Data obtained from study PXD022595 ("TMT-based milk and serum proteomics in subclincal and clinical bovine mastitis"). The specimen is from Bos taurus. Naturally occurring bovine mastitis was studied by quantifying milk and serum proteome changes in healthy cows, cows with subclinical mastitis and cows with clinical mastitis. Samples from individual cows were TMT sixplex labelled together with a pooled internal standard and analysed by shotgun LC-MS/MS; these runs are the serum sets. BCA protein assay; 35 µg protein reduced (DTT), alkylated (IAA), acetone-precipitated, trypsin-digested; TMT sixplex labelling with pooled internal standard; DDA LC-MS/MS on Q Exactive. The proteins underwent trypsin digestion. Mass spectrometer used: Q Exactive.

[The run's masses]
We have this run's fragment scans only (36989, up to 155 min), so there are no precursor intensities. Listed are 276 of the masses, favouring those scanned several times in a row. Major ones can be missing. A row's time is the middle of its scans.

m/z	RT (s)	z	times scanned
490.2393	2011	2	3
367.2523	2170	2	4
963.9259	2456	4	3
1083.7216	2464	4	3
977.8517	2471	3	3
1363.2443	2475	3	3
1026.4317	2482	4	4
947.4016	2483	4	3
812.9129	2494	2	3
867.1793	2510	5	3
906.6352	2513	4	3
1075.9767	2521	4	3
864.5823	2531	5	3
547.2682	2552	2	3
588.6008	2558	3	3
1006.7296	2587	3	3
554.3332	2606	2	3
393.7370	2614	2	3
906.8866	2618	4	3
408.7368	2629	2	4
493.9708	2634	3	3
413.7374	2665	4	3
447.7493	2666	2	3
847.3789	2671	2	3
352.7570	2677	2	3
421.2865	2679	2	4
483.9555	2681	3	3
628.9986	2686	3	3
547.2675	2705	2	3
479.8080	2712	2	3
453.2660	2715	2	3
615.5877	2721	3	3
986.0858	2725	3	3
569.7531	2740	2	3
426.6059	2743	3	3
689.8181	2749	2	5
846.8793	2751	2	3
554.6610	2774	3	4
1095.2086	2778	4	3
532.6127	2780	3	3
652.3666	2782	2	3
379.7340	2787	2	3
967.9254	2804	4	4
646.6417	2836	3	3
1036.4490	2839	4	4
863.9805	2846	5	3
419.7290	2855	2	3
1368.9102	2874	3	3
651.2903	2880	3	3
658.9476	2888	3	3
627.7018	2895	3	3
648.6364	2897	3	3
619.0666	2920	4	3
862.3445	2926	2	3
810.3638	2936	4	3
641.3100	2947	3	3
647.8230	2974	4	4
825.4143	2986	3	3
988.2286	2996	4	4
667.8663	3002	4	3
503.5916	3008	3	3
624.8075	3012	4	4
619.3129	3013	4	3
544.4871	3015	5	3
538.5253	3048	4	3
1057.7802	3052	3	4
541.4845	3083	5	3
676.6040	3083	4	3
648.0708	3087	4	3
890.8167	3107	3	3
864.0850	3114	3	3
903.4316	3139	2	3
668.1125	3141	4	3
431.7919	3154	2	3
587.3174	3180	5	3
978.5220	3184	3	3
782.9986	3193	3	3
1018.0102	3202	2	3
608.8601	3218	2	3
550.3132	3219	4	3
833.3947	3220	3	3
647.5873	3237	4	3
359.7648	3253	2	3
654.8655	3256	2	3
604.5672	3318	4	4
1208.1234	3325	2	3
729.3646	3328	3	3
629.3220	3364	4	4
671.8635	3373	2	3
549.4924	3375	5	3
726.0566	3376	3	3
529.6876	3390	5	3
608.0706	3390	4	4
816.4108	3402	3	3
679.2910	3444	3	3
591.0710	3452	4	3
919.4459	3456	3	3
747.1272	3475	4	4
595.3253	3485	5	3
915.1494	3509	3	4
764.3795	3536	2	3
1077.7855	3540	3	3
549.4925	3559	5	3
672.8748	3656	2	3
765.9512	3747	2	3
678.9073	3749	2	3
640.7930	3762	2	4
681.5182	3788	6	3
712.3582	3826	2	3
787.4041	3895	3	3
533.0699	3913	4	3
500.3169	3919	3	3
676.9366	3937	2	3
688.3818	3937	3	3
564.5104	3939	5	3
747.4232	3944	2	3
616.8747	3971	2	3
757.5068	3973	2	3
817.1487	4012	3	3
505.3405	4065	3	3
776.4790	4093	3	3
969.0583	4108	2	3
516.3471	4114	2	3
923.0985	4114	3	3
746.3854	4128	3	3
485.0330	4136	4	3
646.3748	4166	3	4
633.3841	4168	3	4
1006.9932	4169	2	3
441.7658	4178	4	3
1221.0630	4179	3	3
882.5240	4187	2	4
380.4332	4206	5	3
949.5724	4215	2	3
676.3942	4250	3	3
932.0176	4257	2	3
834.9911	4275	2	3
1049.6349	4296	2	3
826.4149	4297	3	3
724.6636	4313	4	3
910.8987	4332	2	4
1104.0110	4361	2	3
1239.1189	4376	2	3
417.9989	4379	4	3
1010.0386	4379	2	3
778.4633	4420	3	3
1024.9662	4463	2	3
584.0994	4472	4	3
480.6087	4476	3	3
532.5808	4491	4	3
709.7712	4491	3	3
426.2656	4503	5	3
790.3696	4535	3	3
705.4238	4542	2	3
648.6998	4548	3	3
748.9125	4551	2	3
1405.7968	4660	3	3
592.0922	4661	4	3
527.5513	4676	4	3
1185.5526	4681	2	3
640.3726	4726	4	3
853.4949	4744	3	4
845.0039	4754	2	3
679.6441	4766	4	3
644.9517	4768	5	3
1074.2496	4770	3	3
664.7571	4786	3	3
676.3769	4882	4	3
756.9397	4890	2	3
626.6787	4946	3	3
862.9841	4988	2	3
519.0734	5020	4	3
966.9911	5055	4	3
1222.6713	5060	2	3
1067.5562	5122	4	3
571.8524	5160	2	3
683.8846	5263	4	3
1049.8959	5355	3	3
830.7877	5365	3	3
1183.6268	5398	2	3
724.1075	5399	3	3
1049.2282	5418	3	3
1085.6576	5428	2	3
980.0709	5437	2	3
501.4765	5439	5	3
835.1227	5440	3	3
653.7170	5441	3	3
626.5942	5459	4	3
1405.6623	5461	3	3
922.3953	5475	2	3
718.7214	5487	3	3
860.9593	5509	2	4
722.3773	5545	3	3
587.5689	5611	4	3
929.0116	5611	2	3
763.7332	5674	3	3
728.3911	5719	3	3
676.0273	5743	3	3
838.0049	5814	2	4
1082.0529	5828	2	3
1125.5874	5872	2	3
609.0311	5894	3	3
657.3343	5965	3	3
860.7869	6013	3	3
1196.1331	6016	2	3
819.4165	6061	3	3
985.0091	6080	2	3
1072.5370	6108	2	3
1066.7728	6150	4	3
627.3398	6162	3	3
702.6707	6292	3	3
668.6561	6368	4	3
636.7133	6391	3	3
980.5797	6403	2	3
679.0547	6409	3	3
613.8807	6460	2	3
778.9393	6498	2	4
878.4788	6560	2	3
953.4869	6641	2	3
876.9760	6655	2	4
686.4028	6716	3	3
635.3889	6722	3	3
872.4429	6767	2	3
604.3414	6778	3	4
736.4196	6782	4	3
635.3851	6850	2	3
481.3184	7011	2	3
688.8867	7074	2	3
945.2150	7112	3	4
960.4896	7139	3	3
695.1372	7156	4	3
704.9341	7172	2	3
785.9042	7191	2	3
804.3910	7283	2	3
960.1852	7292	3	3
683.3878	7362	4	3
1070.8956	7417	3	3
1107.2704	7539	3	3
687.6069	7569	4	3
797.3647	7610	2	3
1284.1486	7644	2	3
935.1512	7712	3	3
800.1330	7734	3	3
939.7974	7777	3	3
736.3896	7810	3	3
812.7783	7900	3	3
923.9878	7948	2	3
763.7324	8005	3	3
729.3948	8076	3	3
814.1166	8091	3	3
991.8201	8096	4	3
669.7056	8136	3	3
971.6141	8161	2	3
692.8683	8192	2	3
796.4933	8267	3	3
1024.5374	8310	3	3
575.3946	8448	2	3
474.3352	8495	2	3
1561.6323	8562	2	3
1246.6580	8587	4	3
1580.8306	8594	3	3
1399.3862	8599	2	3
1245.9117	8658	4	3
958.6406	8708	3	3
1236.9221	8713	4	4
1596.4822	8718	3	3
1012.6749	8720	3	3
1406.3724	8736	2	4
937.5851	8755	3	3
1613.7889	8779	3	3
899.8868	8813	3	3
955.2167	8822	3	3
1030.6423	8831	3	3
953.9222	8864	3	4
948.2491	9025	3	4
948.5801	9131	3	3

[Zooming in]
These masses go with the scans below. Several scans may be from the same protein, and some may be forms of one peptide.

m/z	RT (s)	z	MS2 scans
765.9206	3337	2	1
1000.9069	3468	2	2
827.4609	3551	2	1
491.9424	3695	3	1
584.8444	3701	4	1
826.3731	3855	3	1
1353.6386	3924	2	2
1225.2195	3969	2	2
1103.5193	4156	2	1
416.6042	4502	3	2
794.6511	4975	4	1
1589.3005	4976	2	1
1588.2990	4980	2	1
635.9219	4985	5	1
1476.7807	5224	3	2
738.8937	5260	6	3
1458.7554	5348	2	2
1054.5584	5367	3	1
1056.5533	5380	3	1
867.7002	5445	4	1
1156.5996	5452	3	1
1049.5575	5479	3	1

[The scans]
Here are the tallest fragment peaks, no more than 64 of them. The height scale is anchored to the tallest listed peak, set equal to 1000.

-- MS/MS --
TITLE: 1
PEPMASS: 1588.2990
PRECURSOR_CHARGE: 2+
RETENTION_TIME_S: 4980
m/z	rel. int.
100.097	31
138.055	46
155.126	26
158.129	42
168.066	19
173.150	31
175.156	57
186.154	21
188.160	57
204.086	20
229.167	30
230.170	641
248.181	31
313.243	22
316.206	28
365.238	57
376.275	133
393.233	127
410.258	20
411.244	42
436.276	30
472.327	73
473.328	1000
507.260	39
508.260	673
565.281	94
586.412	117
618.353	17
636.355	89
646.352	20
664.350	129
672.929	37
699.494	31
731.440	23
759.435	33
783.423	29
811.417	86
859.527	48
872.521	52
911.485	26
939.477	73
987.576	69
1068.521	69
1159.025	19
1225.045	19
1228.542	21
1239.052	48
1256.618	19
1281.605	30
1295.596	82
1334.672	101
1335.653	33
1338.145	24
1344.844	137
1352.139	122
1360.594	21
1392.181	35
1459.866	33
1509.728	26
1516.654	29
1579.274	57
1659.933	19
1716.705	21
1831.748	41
Peptide call: [TMT6plex]-YN[Deamidated]GVFQEC[Carbamidomethyl]C[Carbamidomethyl]QAEDK[TMT6plex]GAC[Carbamidomethyl]LLPK[TMT6plex] (confidence 99%)
From: Albumin (ALB, P02769)
Labelled peaks:
230.17 → whole tag
365.24 → a1
376.28 → y1
393.23 → b1
473.33 → y2
508.26 → b2
565.28 → b3
586.41 → y3
636.36 → a4
646.35 → internal K[TMT6plex]GAC[Carbamidomethyl]
664.35 → b4
699.49 → y4
783.42 → a5
811.42 → b5
859.53 → y5
911.49 → a6
939.48 → b6
987.58 → y7
1068.52 → b7
1159.03 → b16++
1228.54 → b8
1239.05 → b17++
1256.62 → y17++
1295.60 → b18++
1334.67 → y19++
1344.84 → y8
1352.14 → b19++
1392.18 → y20++
1459.87 → y9
1516.65 → b10
1579.27 → precursor-H2O++
1659.93 → y11
1716.71 → b12
1831.75 → b13

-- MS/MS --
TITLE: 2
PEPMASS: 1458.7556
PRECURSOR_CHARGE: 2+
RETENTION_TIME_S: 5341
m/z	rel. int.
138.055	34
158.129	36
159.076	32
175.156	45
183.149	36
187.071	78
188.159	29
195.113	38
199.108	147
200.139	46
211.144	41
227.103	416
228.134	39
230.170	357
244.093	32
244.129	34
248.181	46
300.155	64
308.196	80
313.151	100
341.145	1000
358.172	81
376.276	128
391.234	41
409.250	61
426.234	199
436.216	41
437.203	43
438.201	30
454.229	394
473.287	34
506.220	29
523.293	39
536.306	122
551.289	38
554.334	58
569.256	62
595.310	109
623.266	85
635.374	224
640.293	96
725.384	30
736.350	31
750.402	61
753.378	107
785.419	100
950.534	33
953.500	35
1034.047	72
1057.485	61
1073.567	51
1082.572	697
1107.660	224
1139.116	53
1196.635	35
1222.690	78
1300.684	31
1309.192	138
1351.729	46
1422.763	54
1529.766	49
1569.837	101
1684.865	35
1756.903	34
Peptide call: DAIPENLPPLTADFAEDK[TMT6plex]DVC[Carbamidomethyl]K[TMT6plex] (confidence 99%)
From: Albumin (ALB, P02769)
Labelled peaks:
159.08 → a2
187.07 → b2
230.17 → whole tag
300.16 → b3
308.20 → internal LPP
341.15 → internal PEN
376.28 → y1
454.23 → internal IPEN
536.31 → y2
595.31 → internal PPLTAD
623.27 → b6-NH3
635.37 → y3
640.29 → b6
725.38 → a7
736.35 → b7-NH3
750.40 → y4
753.38 → b7
1034.05 → y14++
1073.57 → y15-H2O++
1082.57 → y15++
1107.66 → y5
1139.12 → y16++
1222.69 → y6
1309.19 → y19++
1351.73 → y7
1422.76 → y8
1569.84 → y9
1684.87 → y10

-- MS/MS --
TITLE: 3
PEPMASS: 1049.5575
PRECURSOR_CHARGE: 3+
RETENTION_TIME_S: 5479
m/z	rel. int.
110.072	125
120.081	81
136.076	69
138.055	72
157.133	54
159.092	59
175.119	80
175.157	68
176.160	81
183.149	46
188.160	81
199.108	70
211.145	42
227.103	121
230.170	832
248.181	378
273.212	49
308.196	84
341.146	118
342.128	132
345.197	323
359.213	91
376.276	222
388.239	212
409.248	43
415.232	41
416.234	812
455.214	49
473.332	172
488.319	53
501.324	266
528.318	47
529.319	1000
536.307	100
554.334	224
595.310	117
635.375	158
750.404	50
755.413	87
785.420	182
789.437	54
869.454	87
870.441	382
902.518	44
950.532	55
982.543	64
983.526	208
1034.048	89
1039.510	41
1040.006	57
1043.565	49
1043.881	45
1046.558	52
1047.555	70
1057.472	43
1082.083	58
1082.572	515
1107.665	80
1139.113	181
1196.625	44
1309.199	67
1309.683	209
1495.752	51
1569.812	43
Compared with scan 2, the neutral mass is about 230.15 Da heavier. Shared peaks include scan 2's y1, y2, y3, y4, y5, y14++, y15++ and y16++. Moved by the same mass: scan 2's b6 to 870.44, b7 to 983.53.
Peptide call: [TMT6plex]-DAIPEN[Deamidated]LPPLTADFAEDK[TMT6plex]DVC[Carbamidomethyl]K[TMT6plex] (confidence 99%)
From: Albumin (ALB, P02769)
Labelled peaks:
120.08 → imm(F)
183.15 → internal IP-CO
199.11 → internal PE-CO
211.15 → internal IP
227.10 → internal PE
230.17 → whole tag
308.20 → internal LPP
342.13 → internal PEN[Deamidated]
345.20 → b1
376.28 → y1
388.24 → a2
416.23 → b2
455.21 → internal IPEN[Deamidated]
501.32 → a3
529.32 → b3
536.31 → y2
554.33 → y5++
595.31 → internal PPLTAD
635.38 → y3
750.40 → y4
755.41 → b5
785.42 → y9++
869.45 → y11-H2O++
870.44 → b6
983.53 → b7
1034.05 → y14++
1043.88 → precursor-NH3+++
1082.57 → y15++
1107.67 → y5
1139.11 → y16++
1196.63 → y17++
1309.68 → y19++

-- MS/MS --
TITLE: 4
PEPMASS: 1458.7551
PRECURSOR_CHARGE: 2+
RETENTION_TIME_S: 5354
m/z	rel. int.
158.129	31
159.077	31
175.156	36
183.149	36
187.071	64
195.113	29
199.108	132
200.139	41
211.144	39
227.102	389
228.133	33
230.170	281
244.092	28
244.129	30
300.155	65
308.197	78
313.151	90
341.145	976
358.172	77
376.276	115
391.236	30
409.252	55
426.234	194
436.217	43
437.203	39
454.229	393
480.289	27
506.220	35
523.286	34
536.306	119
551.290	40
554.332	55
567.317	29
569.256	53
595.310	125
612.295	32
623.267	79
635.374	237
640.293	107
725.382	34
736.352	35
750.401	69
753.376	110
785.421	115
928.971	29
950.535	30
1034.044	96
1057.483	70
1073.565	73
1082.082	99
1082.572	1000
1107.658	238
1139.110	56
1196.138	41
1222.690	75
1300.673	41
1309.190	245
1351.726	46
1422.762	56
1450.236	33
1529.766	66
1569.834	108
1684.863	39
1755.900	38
Same precursor as scan 2 and at about the same time. Recurring here: that scan's y7, y8, y9, y10, y14++, y15++, y16++ and y19++.
Peptide call: DAIPENLPPLTADFAEDK[TMT6plex]DVC[Carbamidomethyl]K[TMT6plex] (confidence 99%)
From: Albumin (ALB, P02769)
Labelled peaks:
159.08 → a2
183.15 → internal IP-CO
187.07 → b2
195.11 → internal PP
199.11 → internal PE-CO
200.14 → internal NL-CO
211.14 → internal IP
227.10 → internal PE
228.13 → internal NL
230.17 → whole tag
244.09 → internal EN
300.16 → b3
308.20 → internal LPP
341.15 → internal PEN
376.28 → y1
454.23 → internal IPEN
536.31 → y2
595.31 → internal PPLTAD
612.30 → a6
623.27 → b6-NH3
635.37 → y3
640.29 → b6
725.38 → a7
736.35 → b7-NH3
750.40 → y4
753.38 → b7
928.97 → y12++
1034.04 → y14++
1073.57 → y15-H2O++
1082.57 → y15++
1107.66 → y5
1139.11 → y16++
1196.14 → y17++
1222.69 → y6
1300.67 → y19-NH3++
1309.19 → y19++
1351.73 → y7
1422.76 → y8
1450.24 → precursor-NH3++
1569.83 → y9
1684.86 → y10
1755.90 → y11

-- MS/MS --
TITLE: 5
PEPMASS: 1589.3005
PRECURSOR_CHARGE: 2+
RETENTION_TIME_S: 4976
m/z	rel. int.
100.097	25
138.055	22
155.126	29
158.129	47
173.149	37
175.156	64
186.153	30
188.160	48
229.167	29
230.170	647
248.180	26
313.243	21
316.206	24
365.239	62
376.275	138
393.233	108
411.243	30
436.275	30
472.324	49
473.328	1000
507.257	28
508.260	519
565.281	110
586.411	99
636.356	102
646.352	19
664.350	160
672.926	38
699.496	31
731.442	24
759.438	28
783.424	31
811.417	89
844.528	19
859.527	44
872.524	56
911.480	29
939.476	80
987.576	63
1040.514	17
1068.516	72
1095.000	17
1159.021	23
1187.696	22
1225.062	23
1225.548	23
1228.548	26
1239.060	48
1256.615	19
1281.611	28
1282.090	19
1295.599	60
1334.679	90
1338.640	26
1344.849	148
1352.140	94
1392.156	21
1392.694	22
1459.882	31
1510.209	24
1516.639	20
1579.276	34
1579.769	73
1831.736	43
Peptide call: [TMT6plex]-YN[Deamidated]GVFQEC[Carbamidomethyl]C[Carbamidomethyl]QAEDK[TMT6plex]GAC[Carbamidomethyl]LLPK[TMT6plex] as its M+2 isotope (confidence 90%)
From: Albumin (ALB, P02769)
Labelled peaks:
230.17 → whole tag
365.24 → a1
376.28 → y1
393.23 → b1
473.33 → y2
508.26 → b2
565.28 → b3
586.41 → y3
636.36 → a4
646.35 → internal K[TMT6plex]GAC[Carbamidomethyl]
664.35 → b4
699.50 → y4
783.42 → a5
811.42 → b5
859.53 → y5
911.48 → a6
939.48 → b6
987.58 → y7
1068.52 → b7
1095.00 → b14++
1159.02 → b16++
1228.55 → b8
1239.06 → b17++
1256.62 → y17++
1295.60 → b18++
1334.68 → y19++
1344.85 → y8
1352.14 → b19++
1459.88 → y9
1516.64 → b10
1579.28 → precursor-H2O++
1579.77 → precursor-NH3++
1831.74 → b13

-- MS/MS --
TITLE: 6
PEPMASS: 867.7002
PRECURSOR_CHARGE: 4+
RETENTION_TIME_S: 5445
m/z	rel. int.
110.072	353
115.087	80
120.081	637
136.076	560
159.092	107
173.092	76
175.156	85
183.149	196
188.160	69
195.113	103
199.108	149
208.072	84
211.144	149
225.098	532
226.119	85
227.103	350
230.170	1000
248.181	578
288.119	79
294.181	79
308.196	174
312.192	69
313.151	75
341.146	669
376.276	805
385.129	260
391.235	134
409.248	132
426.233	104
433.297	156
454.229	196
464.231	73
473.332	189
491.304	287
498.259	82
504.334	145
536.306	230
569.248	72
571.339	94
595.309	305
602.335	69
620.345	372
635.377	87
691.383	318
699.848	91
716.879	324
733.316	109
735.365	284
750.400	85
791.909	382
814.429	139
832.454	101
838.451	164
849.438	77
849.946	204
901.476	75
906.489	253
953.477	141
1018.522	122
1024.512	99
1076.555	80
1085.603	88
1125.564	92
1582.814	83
Peptide call: SHC[Carbamidomethyl]IAEVEK[TMT6plex]DAIPENLPPLTADFAEDK[TMT6plex] (confidence 99%)
From: Albumin (ALB, P02769)
Labelled peaks:
110.07 → imm(H)
120.08 → imm(F)
173.09 → internal TA
183.15 → internal IP-CO
195.11 → internal PP
199.11 → internal PE-CO
211.14 → internal IP
225.10 → b2
227.10 → internal PE
230.17 → whole tag
288.12 → internal TAD
294.18 → internal PLT-H2O
308.20 → internal LPP
312.19 → internal PLT
341.15 → internal PEN
376.28 → y1
385.13 → b3
409.25 → internal PPLT
454.23 → internal IPEN
491.30 → y2
498.26 → internal PLTAD
569.25 → b5
595.31 → internal PPLTAD
602.34 → y3-H2O
620.35 → y3
691.38 → y4
699.85 → b10++
716.88 → y11++
735.37 → b11++
791.91 → b12++
838.45 → y5
953.48 → y6
1018.52 → b16++
1024.51 → y7
1125.56 → y8
1582.81 → b12

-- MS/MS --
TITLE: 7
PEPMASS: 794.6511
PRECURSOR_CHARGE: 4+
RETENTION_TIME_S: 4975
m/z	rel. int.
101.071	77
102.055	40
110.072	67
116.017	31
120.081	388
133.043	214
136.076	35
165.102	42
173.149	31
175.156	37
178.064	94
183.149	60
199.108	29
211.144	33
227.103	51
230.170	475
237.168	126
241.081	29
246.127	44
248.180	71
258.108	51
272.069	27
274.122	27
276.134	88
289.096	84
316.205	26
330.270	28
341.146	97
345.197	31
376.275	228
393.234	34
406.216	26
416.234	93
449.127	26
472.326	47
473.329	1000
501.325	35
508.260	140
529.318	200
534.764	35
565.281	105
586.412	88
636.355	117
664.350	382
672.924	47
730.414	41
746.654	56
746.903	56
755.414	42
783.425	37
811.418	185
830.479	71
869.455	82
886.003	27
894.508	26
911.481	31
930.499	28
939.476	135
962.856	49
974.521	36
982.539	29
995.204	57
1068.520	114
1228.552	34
The same neutral mass as scan 1, in a different charge state and at about the same time. Shared peaks include that scan's b4, b5, b6, b7, b8, y1, y2 and y3.
Peptide call: [TMT6plex]-YN[Deamidated]GVFQEC[Carbamidomethyl]C[Carbamidomethyl]QAEDK[TMT6plex]GAC[Carbamidomethyl]LLPK[TMT6plex] (confidence 99%)
From: Albumin (ALB, P02769)
Labelled peaks:
101.07 → imm(Q)
102.06 → imm(E)
120.08 → imm(F)
133.04 → imm(C(cam))
136.08 → imm(Y)
183.15 → internal LP-CO
211.14 → internal LP
230.17 → whole tag
237.17 → y2++
246.13 → internal C[Carbamidomethyl]L-CO
258.11 → internal QE
274.12 → internal C[Carbamidomethyl]L
276.13 → internal FQ
289.10 → internal C[Carbamidomethyl]Q
376.28 → y1
393.23 → b1
449.13 → internal C[Carbamidomethyl]C[Carbamidomethyl]Q
473.33 → y2
508.26 → b2
565.28 → b3
586.41 → y3
636.36 → a4
664.35 → b4
672.92 → y8++
783.43 → a5
811.42 → b5
830.48 → y11++
886.00 → y12-NH3++
894.51 → y12++
911.48 → a6
939.48 → b6
974.52 → y13++
1068.52 → b7
1228.55 → b8

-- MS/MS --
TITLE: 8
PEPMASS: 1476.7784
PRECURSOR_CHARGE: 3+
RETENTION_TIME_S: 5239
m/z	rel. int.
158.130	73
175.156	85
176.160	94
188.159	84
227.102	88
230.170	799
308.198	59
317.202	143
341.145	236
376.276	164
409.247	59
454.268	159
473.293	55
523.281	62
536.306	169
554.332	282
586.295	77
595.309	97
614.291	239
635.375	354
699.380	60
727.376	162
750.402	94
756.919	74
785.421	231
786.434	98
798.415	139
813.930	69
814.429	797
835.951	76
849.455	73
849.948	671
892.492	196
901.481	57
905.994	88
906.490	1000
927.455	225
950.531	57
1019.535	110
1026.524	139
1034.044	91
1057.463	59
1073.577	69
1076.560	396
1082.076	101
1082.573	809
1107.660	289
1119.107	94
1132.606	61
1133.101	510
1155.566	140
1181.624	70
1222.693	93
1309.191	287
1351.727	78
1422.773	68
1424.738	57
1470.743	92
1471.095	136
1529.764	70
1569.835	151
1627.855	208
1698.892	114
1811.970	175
Relative to scan 2, this peptide measures about 1511.82 Da heavier. Shared peaks include that scan's y5, y6, y7, y8, y9, y14++, y15++ and y19++. Shifted by that mass: that scan's b2 to 1698.89 (b11 here), b3 to 1811.97 (b12 here).
Peptide call: [TMT6plex]-SHC[Carbamidomethyl]IAEVEK[TMT6plex]DAIPENLPPLTADFAEDK[TMT6plex]DVC[Carbamidomethyl]K[TMT6plex] (confidence 99%)
From: Albumin (ALB, P02769)
Labelled peaks:
227.10 → internal PE
230.17 → whole tag
308.20 → internal LPP
317.20 → b1
341.15 → internal PEN
376.28 → y1
409.25 → internal PPLT
473.29 → internal K[TMT6plex]D
536.31 → y2
554.33 → y5++
586.30 → a3
595.31 → internal PPLTAD
614.29 → b3
635.38 → y3
699.38 → a4
727.38 → b4
750.40 → y4
756.92 → b9++
785.42 → y9++
798.42 → b5
814.43 → b10++
849.95 → b11++
906.49 → b12++
927.46 → b6
1019.54 → b14++
1026.52 → b7
1034.04 → y14++
1076.56 → b15++
1082.57 → y15++
1107.66 → y5
1133.10 → b16++
1155.57 → b8
1181.62 → b17++
1222.69 → y6
1309.19 → y19++
1351.73 → y7
1422.77 → y8
1471.10 → precursor-NH3+++
1569.84 → y9
1627.86 → b10
1698.89 → b11
1811.97 → b12

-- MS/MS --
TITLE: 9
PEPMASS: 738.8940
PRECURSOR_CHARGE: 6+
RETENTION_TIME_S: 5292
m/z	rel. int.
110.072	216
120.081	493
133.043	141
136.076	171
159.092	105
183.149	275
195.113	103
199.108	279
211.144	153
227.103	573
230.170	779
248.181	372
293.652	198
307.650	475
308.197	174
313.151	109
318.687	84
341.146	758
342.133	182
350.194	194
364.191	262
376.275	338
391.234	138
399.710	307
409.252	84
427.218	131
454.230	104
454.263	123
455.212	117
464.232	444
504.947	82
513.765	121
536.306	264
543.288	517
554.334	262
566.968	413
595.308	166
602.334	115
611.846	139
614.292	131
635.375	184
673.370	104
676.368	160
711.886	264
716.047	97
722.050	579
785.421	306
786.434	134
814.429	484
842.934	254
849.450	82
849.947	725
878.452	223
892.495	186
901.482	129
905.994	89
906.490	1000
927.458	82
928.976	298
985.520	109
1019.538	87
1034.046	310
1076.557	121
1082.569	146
Same neutral mass as scan 8, at another charge. Shared peaks include scan 8's b15++, y1, y2, y3, y5++, y9++, y14++ and y15++.
Peptide call: [TMT6plex]-SHC[Carbamidomethyl]IAEVEK[TMT6plex]DAIPENLPPLTADFAEDK[TMT6plex]DVC[Carbamidomethyl]K[TMT6plex] (confidence 99%)
From: Albumin (ALB, P02769)
Labelled peaks:
110.07 → imm(H)
120.08 → imm(F)
133.04 → imm(C(cam))
183.15 → internal IP-CO
195.11 → internal PP
199.11 → internal PE-CO
211.14 → internal IP
227.10 → internal PE
230.17 → whole tag
307.65 → b3++
308.20 → internal LPP
341.15 → internal PEN
364.19 → b4++
376.28 → y1
399.71 → b5++
454.23 → internal IPEN
454.26 → b2
464.23 → b6++
504.95 → b9+++
513.77 → b7++
536.31 → y2
543.29 → b10+++
554.33 → y5++
566.97 → b11+++
595.31 → internal PPLTAD
602.33 → internal EK[TMT6plex]D
611.85 → y6++
614.29 → b3
635.38 → y3
673.37 → internal EK[TMT6plex]DA
676.37 → y7++
711.89 → y8++
722.05 → y15+++
785.42 → y9++
814.43 → b10++
842.93 → y10++
849.95 → b11++
878.45 → y11++
906.49 → b12++
927.46 → b6
928.98 → y12++
985.52 → y13++
1019.54 → b14++
1034.05 → y14++
1076.56 → b15++
1082.57 → y15++

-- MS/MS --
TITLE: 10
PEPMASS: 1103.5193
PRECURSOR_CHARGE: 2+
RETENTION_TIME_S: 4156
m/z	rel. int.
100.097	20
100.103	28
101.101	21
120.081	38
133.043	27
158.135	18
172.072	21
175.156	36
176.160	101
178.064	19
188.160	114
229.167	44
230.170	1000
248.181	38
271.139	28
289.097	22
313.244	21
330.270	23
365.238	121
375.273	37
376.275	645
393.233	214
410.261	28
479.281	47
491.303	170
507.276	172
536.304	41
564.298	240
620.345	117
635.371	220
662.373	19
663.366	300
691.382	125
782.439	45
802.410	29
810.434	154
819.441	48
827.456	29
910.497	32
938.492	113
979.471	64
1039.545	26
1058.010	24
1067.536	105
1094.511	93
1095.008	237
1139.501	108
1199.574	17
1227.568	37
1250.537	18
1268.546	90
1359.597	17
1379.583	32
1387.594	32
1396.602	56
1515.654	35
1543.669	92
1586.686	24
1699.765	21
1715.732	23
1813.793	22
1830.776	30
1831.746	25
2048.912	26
Peptide call: [TMT6plex]-YNGVFQEC[Carbamidomethyl]C[Carbamidomethyl]QAEDK[TMT6plex] (confidence 99%)
From: Albumin (ALB, P02769)
Labelled peaks:
120.08 → imm(F)
133.04 → imm(C(cam))
172.07 → internal NG
230.17 → whole tag
271.14 → internal NGV
289.10 → internal C[Carbamidomethyl]Q
365.24 → a1
376.28 → y1
393.23 → b1
479.28 → a2
491.30 → y2
507.28 → b2
536.30 → a3
564.30 → b3
620.35 → y3
635.37 → a4
663.37 → b4
691.38 → y4
782.44 → a5
802.41 → y5-NH3
810.43 → b5
819.44 → y5
910.50 → a6
938.49 → b6
979.47 → y6
1039.55 → a7
1067.54 → b7
1094.51 → precursor-H2O++
1095.01 → precursor-NH3++
1139.50 → y7
1199.57 → a8
1227.57 → b8
1250.54 → y8-H2O
1268.55 → y8
1359.60 → a9
1379.58 → y9-NH3
1387.59 → b9
1396.60 → y9
1515.65 → b10
1543.67 → y10
1586.69 → b11
1699.77 → y12
1715.73 → b12
1813.79 → y13
1830.78 → b13

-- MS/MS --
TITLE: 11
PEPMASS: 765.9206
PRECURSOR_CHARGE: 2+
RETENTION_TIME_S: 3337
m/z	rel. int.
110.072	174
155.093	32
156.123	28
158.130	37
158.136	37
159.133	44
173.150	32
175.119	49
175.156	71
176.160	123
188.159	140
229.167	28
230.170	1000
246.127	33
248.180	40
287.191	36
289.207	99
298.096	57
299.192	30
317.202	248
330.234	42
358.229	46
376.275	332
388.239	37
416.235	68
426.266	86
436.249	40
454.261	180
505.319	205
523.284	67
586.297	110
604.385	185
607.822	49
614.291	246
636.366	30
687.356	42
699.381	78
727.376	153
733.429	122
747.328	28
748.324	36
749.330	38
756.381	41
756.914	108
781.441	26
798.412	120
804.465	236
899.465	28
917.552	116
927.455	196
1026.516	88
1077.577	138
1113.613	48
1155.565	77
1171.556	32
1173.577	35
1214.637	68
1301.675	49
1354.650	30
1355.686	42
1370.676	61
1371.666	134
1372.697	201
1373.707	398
Compared with scan 8, this peptide measures about 2897.49 Da lighter. Shared peaks include scan 8's b1, b3, b4, b5, b6, b7, b8 and y1.
Peptide call: [TMT6plex]-SHC[Carbamidomethyl]IAEVEK[TMT6plex] (confidence 99%)
From: Albumin (ALB, P02769)
Labelled peaks:
110.07 → imm(H)
230.17 → whole tag
289.21 → a1
298.10 → internal HC[Carbamidomethyl]
317.20 → b1
376.28 → y1
426.27 → a2
436.25 → b2-H2O
454.26 → b2
505.32 → y2
586.30 → a3
604.39 → y3
607.82 → y8++
614.29 → b3
699.38 → a4
727.38 → b4
733.43 → y4
756.91 → precursor-H2O++
798.41 → b5
804.47 → y5
899.47 → a6
917.55 → y6
927.46 → b6
1026.52 → b7
1077.58 → y7
1155.57 → b8
1214.64 → y8

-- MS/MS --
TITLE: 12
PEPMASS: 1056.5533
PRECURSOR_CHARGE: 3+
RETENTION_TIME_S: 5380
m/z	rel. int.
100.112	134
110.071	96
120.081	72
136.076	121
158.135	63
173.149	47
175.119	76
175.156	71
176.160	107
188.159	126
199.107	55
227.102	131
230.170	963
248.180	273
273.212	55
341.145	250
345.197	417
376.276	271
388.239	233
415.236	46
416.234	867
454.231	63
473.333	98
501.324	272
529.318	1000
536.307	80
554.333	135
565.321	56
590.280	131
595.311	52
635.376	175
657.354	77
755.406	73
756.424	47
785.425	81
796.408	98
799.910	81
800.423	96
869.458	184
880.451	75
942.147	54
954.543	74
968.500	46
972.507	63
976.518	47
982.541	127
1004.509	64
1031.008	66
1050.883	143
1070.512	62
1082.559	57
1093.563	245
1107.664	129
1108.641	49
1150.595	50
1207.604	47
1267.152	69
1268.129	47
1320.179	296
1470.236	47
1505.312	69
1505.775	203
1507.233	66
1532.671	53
Against scan 2, this peptide measures about 251.14 Da heavier. Shared peaks include that scan's y1, y2, y3 and y5.
Peptide call: [TMT6plex]-DAIPENLPPLTADFAEDK[TMT6plex]DVC[Carbamidomethyl]K[TMT6plex] with a sodium ion in place of a proton (+21.982 Da) (unlocalised) (confidence 90%)
From: Albumin (ALB, P02769)
Labelled peaks:
120.08 → imm(F)
199.11 → internal PE-CO
227.10 → internal PE
230.17 → whole tag
341.15 → internal PEN
345.20 → b1
376.28 → y1
388.24 → a2
416.23 → b2
454.23 → internal IPEN
501.32 → a3
529.32 → b3
536.31 → y2
554.33 → y5++
635.38 → y3
755.41 → b5
785.43 → y9++
869.46 → b6
880.45 → y19+++
954.54 → a7
982.54 → b7
1050.88 → precursor-NH3+++
1093.56 → y15++
1107.66 → y5
1267.15 → b19++
1320.18 → y19++

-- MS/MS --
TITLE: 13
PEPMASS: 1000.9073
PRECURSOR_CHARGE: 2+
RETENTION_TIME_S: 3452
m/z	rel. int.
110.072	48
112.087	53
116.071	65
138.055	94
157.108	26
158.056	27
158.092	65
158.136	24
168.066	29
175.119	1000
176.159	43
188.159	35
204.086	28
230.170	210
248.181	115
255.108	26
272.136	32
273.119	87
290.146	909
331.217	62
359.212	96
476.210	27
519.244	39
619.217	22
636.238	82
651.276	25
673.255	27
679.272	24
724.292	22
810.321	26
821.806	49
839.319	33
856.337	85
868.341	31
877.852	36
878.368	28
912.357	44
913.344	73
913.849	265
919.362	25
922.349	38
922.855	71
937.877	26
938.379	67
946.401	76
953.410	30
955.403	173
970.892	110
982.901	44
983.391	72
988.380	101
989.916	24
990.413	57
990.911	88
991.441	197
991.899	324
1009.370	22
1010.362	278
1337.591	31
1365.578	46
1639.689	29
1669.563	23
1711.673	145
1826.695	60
Peptide call: no peptide assigned

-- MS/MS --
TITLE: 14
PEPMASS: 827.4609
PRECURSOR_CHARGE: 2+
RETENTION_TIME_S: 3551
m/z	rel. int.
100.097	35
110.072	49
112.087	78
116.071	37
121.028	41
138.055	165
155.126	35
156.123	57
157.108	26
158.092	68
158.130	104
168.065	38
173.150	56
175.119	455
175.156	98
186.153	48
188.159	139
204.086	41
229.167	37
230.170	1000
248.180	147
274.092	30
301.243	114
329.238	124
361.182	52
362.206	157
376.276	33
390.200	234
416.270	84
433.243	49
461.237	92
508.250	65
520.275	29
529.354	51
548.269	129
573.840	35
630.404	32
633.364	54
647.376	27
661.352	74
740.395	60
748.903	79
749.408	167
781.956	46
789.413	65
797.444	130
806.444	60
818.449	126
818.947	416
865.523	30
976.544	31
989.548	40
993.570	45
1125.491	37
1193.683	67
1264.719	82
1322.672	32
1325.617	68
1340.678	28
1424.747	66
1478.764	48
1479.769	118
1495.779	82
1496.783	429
Peptide call: [TMT6plex]-C[Carbamidomethyl]ASIQK[TMT6plex]FGER (confidence 50%) or [TMT6plex]-C[Carbamidomethyl]ASLQK[TMT6plex]FGER (confidence 50%)
From: Albumin (ALB, P02769)
Labelled peaks under the best match:
112.09 → imm(R-NH3)
157.11 → y1-H2O
158.09 → y1-NH3
175.12 → y1
230.17 → whole tag
361.18 → y3
362.21 → a1
390.20 → b1
433.24 → a2
461.24 → b2
508.25 → y4
520.28 → a3
548.27 → b3
573.84 → b6++
647.38 → b7++
661.35 → b4
789.41 → b5
818.45 → precursor-H2O++
818.95 → precursor-NH3++
976.54 → y6-NH3
993.57 → y6
1193.68 → y8
1264.72 → y9
Looks chimeric with: [TMT6plex]-VSITC[Carbamidomethyl]SGSSSNIGR, charge 2, m/z 827.42; its peaks: b2 416.27, b3 529.35, b4 630.40, y11 1125.49, y13 1325.62

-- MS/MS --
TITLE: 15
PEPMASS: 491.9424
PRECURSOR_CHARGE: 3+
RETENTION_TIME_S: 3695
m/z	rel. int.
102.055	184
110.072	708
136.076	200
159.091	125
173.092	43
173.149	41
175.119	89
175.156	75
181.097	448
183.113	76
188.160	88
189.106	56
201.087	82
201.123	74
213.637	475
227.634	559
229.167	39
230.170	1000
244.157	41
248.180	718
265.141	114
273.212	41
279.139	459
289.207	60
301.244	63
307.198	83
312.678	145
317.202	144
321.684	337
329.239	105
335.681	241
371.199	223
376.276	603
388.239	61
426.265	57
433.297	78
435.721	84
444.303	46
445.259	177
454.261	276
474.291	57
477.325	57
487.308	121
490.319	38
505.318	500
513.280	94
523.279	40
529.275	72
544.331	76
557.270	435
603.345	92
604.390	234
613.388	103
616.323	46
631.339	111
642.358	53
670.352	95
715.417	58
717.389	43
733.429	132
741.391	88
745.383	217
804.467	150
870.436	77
Relative to scan 11, the neutral mass is about 57.02 Da lighter. The peaks in common include scan 11's b1, b2, y1, y2, y3, y4 and y5. Moved by the same mass: that scan's b3 to 557.27, b4 to 670.35, b5 to 741.39, b6 to 870.44.
Peptide call: [TMT6plex]-SHCIAEVEK[TMT6plex] (confidence 99%)
From: Albumin (ALB, P02769)
Labelled peaks:
102.06 → imm(E)
110.07 → imm(H)
173.09 → internal AE-CO
201.09 → internal AE
227.63 → b2++
230.17 → whole tag
244.16 → y2-H2O++
279.14 → b3++
289.21 → a1
317.20 → b1
335.68 → b4++
371.20 → b5++
376.28 → y1
426.27 → a2
435.72 → b6++
454.26 → b2
487.31 → y2-H2O
505.32 → y2
529.28 → a3
557.27 → b3
604.39 → y3
642.36 → a4
670.35 → b4
715.42 → y4-H2O
733.43 → y4
741.39 → b5
804.47 → y5
870.44 → b6

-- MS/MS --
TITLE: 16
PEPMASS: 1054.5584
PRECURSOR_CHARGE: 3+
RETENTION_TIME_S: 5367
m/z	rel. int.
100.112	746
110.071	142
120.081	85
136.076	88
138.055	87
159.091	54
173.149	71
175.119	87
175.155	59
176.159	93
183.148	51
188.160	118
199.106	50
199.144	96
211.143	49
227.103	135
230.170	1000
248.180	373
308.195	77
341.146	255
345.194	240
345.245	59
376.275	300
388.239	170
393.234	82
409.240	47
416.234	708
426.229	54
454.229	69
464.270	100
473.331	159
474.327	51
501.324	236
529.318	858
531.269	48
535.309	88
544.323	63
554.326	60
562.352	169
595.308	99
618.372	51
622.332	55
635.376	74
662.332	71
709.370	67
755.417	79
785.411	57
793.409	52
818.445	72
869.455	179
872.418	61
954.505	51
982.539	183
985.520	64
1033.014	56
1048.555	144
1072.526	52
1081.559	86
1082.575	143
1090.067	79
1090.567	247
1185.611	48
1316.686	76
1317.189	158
Peptide call: [TMT6plex]-DAIPENLP[Oxidation]PLTADFAEDK[TMT6plex]DVC[Carbamidomethyl]K[TMT6plex] (confidence 35%) or [TMT6plex]-DAIPENLPP[Oxidation]LTADFAEDK[TMT6plex]DVC[Carbamidomethyl]K[TMT6plex] (confidence 35%) or another sequence or form (confidence 30%)
From: Albumin (ALB, P02769), if the peptide is right
Labelled peaks under the best match:
120.08 → imm(F)
183.15 → internal IP-CO
199.11 → internal PE-CO
211.14 → internal IP
227.10 → internal PE
230.17 → whole tag
341.15 → internal PEN
345.19 → b1
376.28 → y1
388.24 → a2
416.23 → b2
454.23 → internal IPEN
501.32 → a3
529.32 → b3
554.33 → y5++
635.38 → y3
755.42 → b5
785.41 → y9++
869.46 → b6
982.54 → b7
985.52 → y13++
1048.56 → precursor-H2O+++
1081.56 → y15-H2O++
1090.57 → y15++
1317.19 → y19++

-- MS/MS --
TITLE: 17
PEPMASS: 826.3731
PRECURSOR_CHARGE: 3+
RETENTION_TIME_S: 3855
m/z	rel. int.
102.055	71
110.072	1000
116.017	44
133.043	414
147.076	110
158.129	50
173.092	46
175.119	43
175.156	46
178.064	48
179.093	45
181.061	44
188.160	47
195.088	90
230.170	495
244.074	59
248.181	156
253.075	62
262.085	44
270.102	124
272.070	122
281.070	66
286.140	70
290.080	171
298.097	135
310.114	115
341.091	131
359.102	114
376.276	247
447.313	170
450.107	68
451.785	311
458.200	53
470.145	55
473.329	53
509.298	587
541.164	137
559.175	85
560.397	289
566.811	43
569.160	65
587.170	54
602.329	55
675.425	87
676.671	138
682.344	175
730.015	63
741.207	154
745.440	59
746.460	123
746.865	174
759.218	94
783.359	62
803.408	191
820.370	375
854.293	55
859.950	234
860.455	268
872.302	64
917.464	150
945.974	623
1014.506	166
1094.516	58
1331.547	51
Peptide call: EC[Carbamidomethyl]C[Carbamidomethyl]HGDLLEC[Carbamidomethyl]ADDRADLAK[TMT6plex] (confidence 99%)
From: Albumin (ALB, P02769)
Labelled peaks:
102.06 → a1
110.07 → imm(H)
133.04 → imm(C(cam))
195.09 → internal HG
230.17 → whole tag
262.09 → a2
270.10 → internal C[Carbamidomethyl]H-CO
272.07 → b2-H2O
286.14 → internal GDL
290.08 → b2
298.10 → internal C[Carbamidomethyl]H
310.11 → internal HGD
376.28 → y1
447.31 → y2
450.11 → b3
451.79 → y6++
458.20 → internal ADDR
470.15 → internal C[Carbamidomethyl]HGD
509.30 → y7++
559.18 → a4
560.40 → y3
566.81 → y8++
569.16 → b4-H2O
587.17 → b4
602.33 → y9++
675.43 → y4
676.67 → y16+++
682.34 → y10++
730.02 → y17+++
741.21 → b6-H2O
746.46 → y5
746.87 → y11++
759.22 → b6
783.36 → y18+++
803.41 → y12++
820.37 → precursor-H2O+++
854.29 → b7-H2O
859.95 → y13++
860.46 → y13++ isotope
872.30 → b7
917.46 → y14++
945.97 → y15++
1014.51 → y16++
1094.52 → y17++

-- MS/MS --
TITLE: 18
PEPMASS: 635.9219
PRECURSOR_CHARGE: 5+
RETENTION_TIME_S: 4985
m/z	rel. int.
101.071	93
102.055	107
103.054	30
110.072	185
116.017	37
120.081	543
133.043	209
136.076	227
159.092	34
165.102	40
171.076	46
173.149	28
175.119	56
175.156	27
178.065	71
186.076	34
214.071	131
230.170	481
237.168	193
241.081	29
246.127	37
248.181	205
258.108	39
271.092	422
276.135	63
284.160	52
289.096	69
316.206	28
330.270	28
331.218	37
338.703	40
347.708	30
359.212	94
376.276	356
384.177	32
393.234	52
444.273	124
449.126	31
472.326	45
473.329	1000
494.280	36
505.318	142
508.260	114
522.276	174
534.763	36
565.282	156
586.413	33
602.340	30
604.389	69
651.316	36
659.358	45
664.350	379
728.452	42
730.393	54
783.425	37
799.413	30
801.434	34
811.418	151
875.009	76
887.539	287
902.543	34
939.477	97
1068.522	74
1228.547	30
The same neutral mass as scan 7, in a different charge state and at about the same time. The peaks in common include scan 7's b5, b6, b7, b8, y1, y2, y2++ and y3.
Peptide call: [TMT6plex]-YN[Deamidated]GVFQEC[Carbamidomethyl]C[Carbamidomethyl]QAEDK[TMT6plex]GAC[Carbamidomethyl]LLPK[TMT6plex] (confidence 99%)
From: Albumin (ALB, P02769)
Labelled peaks:
101.07 → imm(Q)
102.06 → imm(E)
120.08 → imm(F)
133.04 → imm(C(cam))
136.08 → imm(Y)
230.17 → whole tag
237.17 → y2++
258.11 → internal QE
276.14 → internal FQ
289.10 → internal C[Carbamidomethyl]Q
376.28 → y1
393.23 → b1
449.13 → internal C[Carbamidomethyl]C[Carbamidomethyl]Q
473.33 → y2
508.26 → b2
565.28 → b3
586.41 → y3
659.36 → internal EDK[TMT6plex]G
664.35 → b4
783.43 → a5
811.42 → b5
939.48 → b6
1068.52 → b7
1228.55 → b8

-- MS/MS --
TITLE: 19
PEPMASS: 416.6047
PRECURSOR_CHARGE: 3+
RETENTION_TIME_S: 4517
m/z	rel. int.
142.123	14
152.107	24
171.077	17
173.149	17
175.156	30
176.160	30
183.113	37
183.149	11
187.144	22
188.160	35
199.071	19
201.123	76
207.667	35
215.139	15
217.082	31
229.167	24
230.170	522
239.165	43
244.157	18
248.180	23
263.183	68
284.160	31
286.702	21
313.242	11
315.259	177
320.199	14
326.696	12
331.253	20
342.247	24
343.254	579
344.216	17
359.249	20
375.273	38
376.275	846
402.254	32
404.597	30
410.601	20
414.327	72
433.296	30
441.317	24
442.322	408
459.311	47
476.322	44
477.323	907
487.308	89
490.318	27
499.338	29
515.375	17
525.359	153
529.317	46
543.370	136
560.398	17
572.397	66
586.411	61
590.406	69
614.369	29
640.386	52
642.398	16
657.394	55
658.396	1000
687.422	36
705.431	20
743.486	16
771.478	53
Peptide call: [TMT6plex]-LVTDLTK[TMT6plex] (confidence 99%)
From: Albumin (ALB, P02769)
Labelled peaks:
183.11 → internal VT-H2O
187.14 → internal LT-CO
199.07 → internal TD-H2O
201.12 → internal VT
215.14 → internal LT
217.08 → internal TD
230.17 → whole tag
239.17 → y2++
286.70 → y3-H2O++
315.26 → a1
343.25 → b1
344.22 → y4-H2O++
359.25 → y1-NH3
376.28 → y1
410.60 → precursor-H2O+++
414.33 → a2
442.32 → b2
459.31 → y2-H2O
477.32 → y2
515.38 → a3
525.36 → b3-H2O
543.37 → b3
572.40 → y3-H2O
590.41 → y3
640.39 → b4-H2O
658.40 → b4
687.42 → y4-H2O
705.43 → y4
743.49 → a5
771.48 → b5

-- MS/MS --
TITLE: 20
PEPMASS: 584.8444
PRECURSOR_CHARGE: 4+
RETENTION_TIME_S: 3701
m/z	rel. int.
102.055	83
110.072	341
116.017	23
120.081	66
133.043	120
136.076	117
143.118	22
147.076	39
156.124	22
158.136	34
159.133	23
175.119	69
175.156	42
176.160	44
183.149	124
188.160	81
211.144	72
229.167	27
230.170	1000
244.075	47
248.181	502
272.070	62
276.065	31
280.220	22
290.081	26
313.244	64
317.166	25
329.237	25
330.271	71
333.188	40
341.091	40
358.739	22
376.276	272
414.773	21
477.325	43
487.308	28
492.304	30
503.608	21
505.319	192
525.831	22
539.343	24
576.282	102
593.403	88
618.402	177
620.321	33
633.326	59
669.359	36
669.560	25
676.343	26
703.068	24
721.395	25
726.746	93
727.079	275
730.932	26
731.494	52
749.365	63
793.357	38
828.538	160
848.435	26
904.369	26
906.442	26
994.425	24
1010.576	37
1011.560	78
Peptide call: [TMT6plex]-K[TMT6plex]EC[Carbamidomethyl]C[Carbamidomethyl]DK[TMT6plex]PLLEK[TMT6plex] (confidence 99%)
From: Albumin (ALB, P02769)
Labelled peaks:
102.06 → imm(E)
133.04 → imm(C(cam))
230.17 → whole tag
358.74 → b2++
376.28 → y1
414.77 → y5++
487.31 → y2-H2O
503.61 → b6+++
505.32 → y2
576.28 → b5++
593.40 → y6++
618.40 → y3
633.33 → internal C[Carbamidomethyl]DK[TMT6plex]
730.93 → y8++
793.36 → internal C[Carbamidomethyl]C[Carbamidomethyl]DK[TMT6plex]
828.54 → y5

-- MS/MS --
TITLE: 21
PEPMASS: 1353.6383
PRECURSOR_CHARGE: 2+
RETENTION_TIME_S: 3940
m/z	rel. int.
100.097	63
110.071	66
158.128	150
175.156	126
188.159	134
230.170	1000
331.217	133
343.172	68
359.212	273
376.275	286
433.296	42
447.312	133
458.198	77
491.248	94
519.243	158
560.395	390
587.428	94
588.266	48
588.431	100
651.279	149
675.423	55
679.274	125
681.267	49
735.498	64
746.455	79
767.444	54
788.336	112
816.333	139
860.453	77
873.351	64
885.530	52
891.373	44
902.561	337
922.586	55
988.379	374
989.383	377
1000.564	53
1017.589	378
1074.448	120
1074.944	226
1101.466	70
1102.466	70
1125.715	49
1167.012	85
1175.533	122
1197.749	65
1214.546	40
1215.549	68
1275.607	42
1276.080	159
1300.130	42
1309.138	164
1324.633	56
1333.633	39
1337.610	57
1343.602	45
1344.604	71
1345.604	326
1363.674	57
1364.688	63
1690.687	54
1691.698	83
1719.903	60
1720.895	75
Relative to scan 17, the neutral mass is about 229.16 Da heavier. The peaks in common include scan 17's y1, y2, y3, y4 and y5. Shifted by that mass: that scan's b2 to 519.24, b3 to 679.27, b4 to 816.33, b6 to 988.38, b7 to 1101.47.
Peptide call: [TMT6plex]-EC[Carbamidomethyl]C[Carbamidomethyl]HGDLLEC[Carbamidomethyl]ADDRADLAK[TMT6plex] (confidence 99%)
From: Albumin (ALB, P02769)
Labelled peaks:
110.07 → imm(H)
230.17 → whole tag
331.22 → a1
343.17 → internal DRA
359.21 → b1
376.28 → y1
447.31 → y2
458.20 → internal ADDR
491.25 → a2
519.24 → b2
560.40 → y3
651.28 → a3
675.42 → y4
679.27 → b3
746.46 → y5
788.34 → a4
816.33 → b4
873.35 → b5
885.53 → y6-NH3
902.56 → y6
988.38 → b6
989.38 → b6 isotope
1000.56 → y7-NH3
1017.59 → y7
1101.47 → b7
1102.47 → b7 isotope
1214.55 → b8
1363.67 → y10
1364.69 → y10 isotope

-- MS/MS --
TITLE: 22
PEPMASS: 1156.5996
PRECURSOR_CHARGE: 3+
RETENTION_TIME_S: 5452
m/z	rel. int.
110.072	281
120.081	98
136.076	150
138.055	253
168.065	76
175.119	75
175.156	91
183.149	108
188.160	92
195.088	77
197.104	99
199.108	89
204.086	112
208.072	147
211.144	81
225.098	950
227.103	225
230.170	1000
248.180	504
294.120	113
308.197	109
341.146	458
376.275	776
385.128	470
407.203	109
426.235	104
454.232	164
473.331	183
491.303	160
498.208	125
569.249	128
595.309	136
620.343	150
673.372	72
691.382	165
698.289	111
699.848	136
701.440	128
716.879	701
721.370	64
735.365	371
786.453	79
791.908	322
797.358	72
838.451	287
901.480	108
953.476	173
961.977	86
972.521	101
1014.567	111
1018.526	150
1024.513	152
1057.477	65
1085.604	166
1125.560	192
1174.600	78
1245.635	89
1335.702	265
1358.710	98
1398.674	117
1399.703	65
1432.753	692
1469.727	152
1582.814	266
Same neutral mass as scan 6, in a different charge state and at about the same time. The peaks in common include that scan's y2, y3, y4, y5, y6, y7, y8 and y11++.
Peptide call: SHC[Carbamidomethyl]IAEVEK[TMT6plex]DAIPENLPPLTADFAEDK[TMT6plex] (confidence 99%)
From: Albumin (ALB, P02769)
Labelled peaks:
110.07 → imm(H)
120.08 → imm(F)
183.15 → internal IP-CO
197.10 → a2
199.11 → internal PE-CO
211.14 → internal IP
225.10 → b2
227.10 → internal PE
230.17 → whole tag
308.20 → internal LPP
341.15 → internal PEN
376.28 → y1
385.13 → b3
454.23 → internal IPEN
491.30 → y2
498.21 → b4
569.25 → b5
595.31 → internal PPLTAD
620.34 → y3
673.37 → y4-H2O
691.38 → y4
698.29 → b6
699.85 → b10++
716.88 → y11++
735.37 → b11++
791.91 → b12++
797.36 → b7
838.45 → y5
953.48 → y6
961.98 → b15++
1018.53 → b16++
1024.51 → y7
1125.56 → y8
1335.70 → y10
1432.75 → y11
1469.73 → b11
1582.81 → b12

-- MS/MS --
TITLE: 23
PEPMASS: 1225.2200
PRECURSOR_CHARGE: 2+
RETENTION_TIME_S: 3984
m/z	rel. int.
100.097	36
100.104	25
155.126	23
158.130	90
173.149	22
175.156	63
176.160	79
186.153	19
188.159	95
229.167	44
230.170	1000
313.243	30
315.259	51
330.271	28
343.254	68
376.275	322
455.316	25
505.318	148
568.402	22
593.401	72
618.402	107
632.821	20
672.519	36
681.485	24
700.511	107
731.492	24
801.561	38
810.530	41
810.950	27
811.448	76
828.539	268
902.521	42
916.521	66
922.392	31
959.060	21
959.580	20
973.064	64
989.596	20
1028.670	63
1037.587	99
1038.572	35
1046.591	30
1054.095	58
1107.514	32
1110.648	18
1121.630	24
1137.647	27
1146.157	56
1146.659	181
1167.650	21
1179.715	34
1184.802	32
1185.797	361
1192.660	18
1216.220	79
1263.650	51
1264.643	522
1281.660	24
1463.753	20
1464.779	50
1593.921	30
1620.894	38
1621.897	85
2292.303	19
Compared with scan 20, this peptide measures about 113.08 Da heavier. Shared peaks include scan 20's y1, y2, y3, y5 and y6++. Shifted by that mass, divided by the ion's charge: scan 20's b5++ to 632.82 (b6++ here).
Peptide call: [TMT6plex]-LK[TMT6plex]EC[Carbamidomethyl]C[Carbamidomethyl]DK[TMT6plex]PLLEK[TMT6plex] (confidence 99%)
From: Albumin (ALB, P02769)
Labelled peaks:
230.17 → whole tag
315.26 → a1
343.25 → b1
376.28 → y1
455.32 → internal K[TMT6plex]P
505.32 → y2
568.40 → internal K[TMT6plex]PL
593.40 → y6++
618.40 → y3
632.82 → b6++
672.52 → a2
681.49 → internal K[TMT6plex]PLL
700.51 → b2
731.49 → y4
801.56 → a3
810.53 → y5-H2O
810.95 → y9++
811.45 → b7++
828.54 → y5
916.52 → b9++
973.06 → b10++
1037.59 → b11++
1054.10 → y11++
1185.80 → y6
1216.22 → precursor-H2O++
1264.64 → b6
1620.89 → y9
1621.90 → b7

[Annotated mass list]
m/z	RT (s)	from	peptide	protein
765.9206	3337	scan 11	[TMT6plex]-SHC[Carbamidomethyl]IAEVEK[TMT6plex]	ALB
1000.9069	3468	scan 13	unassigned	-
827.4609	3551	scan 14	[TMT6plex]-C[Carbamidomethyl]ASIQK[TMT6plex]FGER (I or L uncertain)	ALB
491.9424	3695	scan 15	[TMT6plex]-SHCIAEVEK[TMT6plex]	ALB
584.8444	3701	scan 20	[TMT6plex]-K[TMT6plex]EC[Carbamidomethyl]C[Carbamidomethyl]DK[TMT6plex]PLLEK[TMT6plex]	ALB
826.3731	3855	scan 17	EC[Carbamidomethyl]C[Carbamidomethyl]HGDLLEC[Carbamidomethyl]ADDRADLAK[TMT6plex]	ALB
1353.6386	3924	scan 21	[TMT6plex]-EC[Carbamidomethyl]C[Carbamidomethyl]HGDLLEC[Carbamidomethyl]ADDRADLAK[TMT6plex]	ALB
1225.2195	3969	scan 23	[TMT6plex]-LK[TMT6plex]EC[Carbamidomethyl]C[Carbamidomethyl]DK[TMT6plex]PLLEK[TMT6plex]	ALB
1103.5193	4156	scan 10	[TMT6plex]-YNGVFQEC[Carbamidomethyl]C[Carbamidomethyl]QAEDK[TMT6plex]	ALB
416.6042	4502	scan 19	[TMT6plex]-LVTDLTK[TMT6plex]	ALB
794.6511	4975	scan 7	[TMT6plex]-YN[Deamidated]GVFQEC[Carbamidomethyl]C[Carbamidomethyl]QAEDK[TMT6plex]GAC[Carbamidomethyl]LLPK[TMT6plex]	ALB
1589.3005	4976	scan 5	[TMT6plex]-YN[Deamidated]GVFQEC[Carbamidomethyl]C[Carbamidomethyl]QAEDK[TMT6plex]GAC[Carbamidomethyl]LLPK[TMT6plex] as its M+2 isotope	ALB
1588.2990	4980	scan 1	[TMT6plex]-YN[Deamidated]GVFQEC[Carbamidomethyl]C[Carbamidomethyl]QAEDK[TMT6plex]GAC[Carbamidomethyl]LLPK[TMT6plex]	ALB
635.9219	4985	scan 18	[TMT6plex]-YN[Deamidated]GVFQEC[Carbamidomethyl]C[Carbamidomethyl]QAEDK[TMT6plex]GAC[Carbamidomethyl]LLPK[TMT6plex]	ALB
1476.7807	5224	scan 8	[TMT6plex]-SHC[Carbamidomethyl]IAEVEK[TMT6plex]DAIPENLPPLTADFAEDK[TMT6plex]DVC[Carbamidomethyl]K[TMT6plex]	ALB
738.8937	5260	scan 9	[TMT6plex]-SHC[Carbamidomethyl]IAEVEK[TMT6plex]DAIPENLPPLTADFAEDK[TMT6plex]DVC[Carbamidomethyl]K[TMT6plex]	ALB
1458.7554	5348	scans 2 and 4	DAIPENLPPLTADFAEDK[TMT6plex]DVC[Carbamidomethyl]K[TMT6plex]	ALB
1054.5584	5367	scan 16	[TMT6plex]-DAIPENLP[Oxidation]PLTADFAEDK[TMT6plex]DVC[Carbamidomethyl]K[TMT6plex] (only a guess)	ALB, if the peptide is right
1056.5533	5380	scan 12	[TMT6plex]-DAIPENLPPLTADFAEDK[TMT6plex]DVC[Carbamidomethyl]K[TMT6plex], carrying a sodium ion in place of a proton (+21.982 Da) at an undetermined site	ALB
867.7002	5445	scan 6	SHC[Carbamidomethyl]IAEVEK[TMT6plex]DAIPENLPPLTADFAEDK[TMT6plex]	ALB
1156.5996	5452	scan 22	SHC[Carbamidomethyl]IAEVEK[TMT6plex]DAIPENLPPLTADFAEDK[TMT6plex]	ALB
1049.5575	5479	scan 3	[TMT6plex]-DAIPEN[Deamidated]LPPLTADFAEDK[TMT6plex]DVC[Carbamidomethyl]K[TMT6plex]	ALB

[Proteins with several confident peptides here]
- Scans 1, 2, 3, 4, 5, 6, 7, 8, 9, 10, 11, 12, 14, 15, 17, 18, 19, 20, 21, 22 and 23: 11 peptides of Albumin (ALB, P02769). These scans cover residues 184-204, 223-232, 257-263, 267-285 and 298-340 of its 607 residues. Scan 16 may belong here too.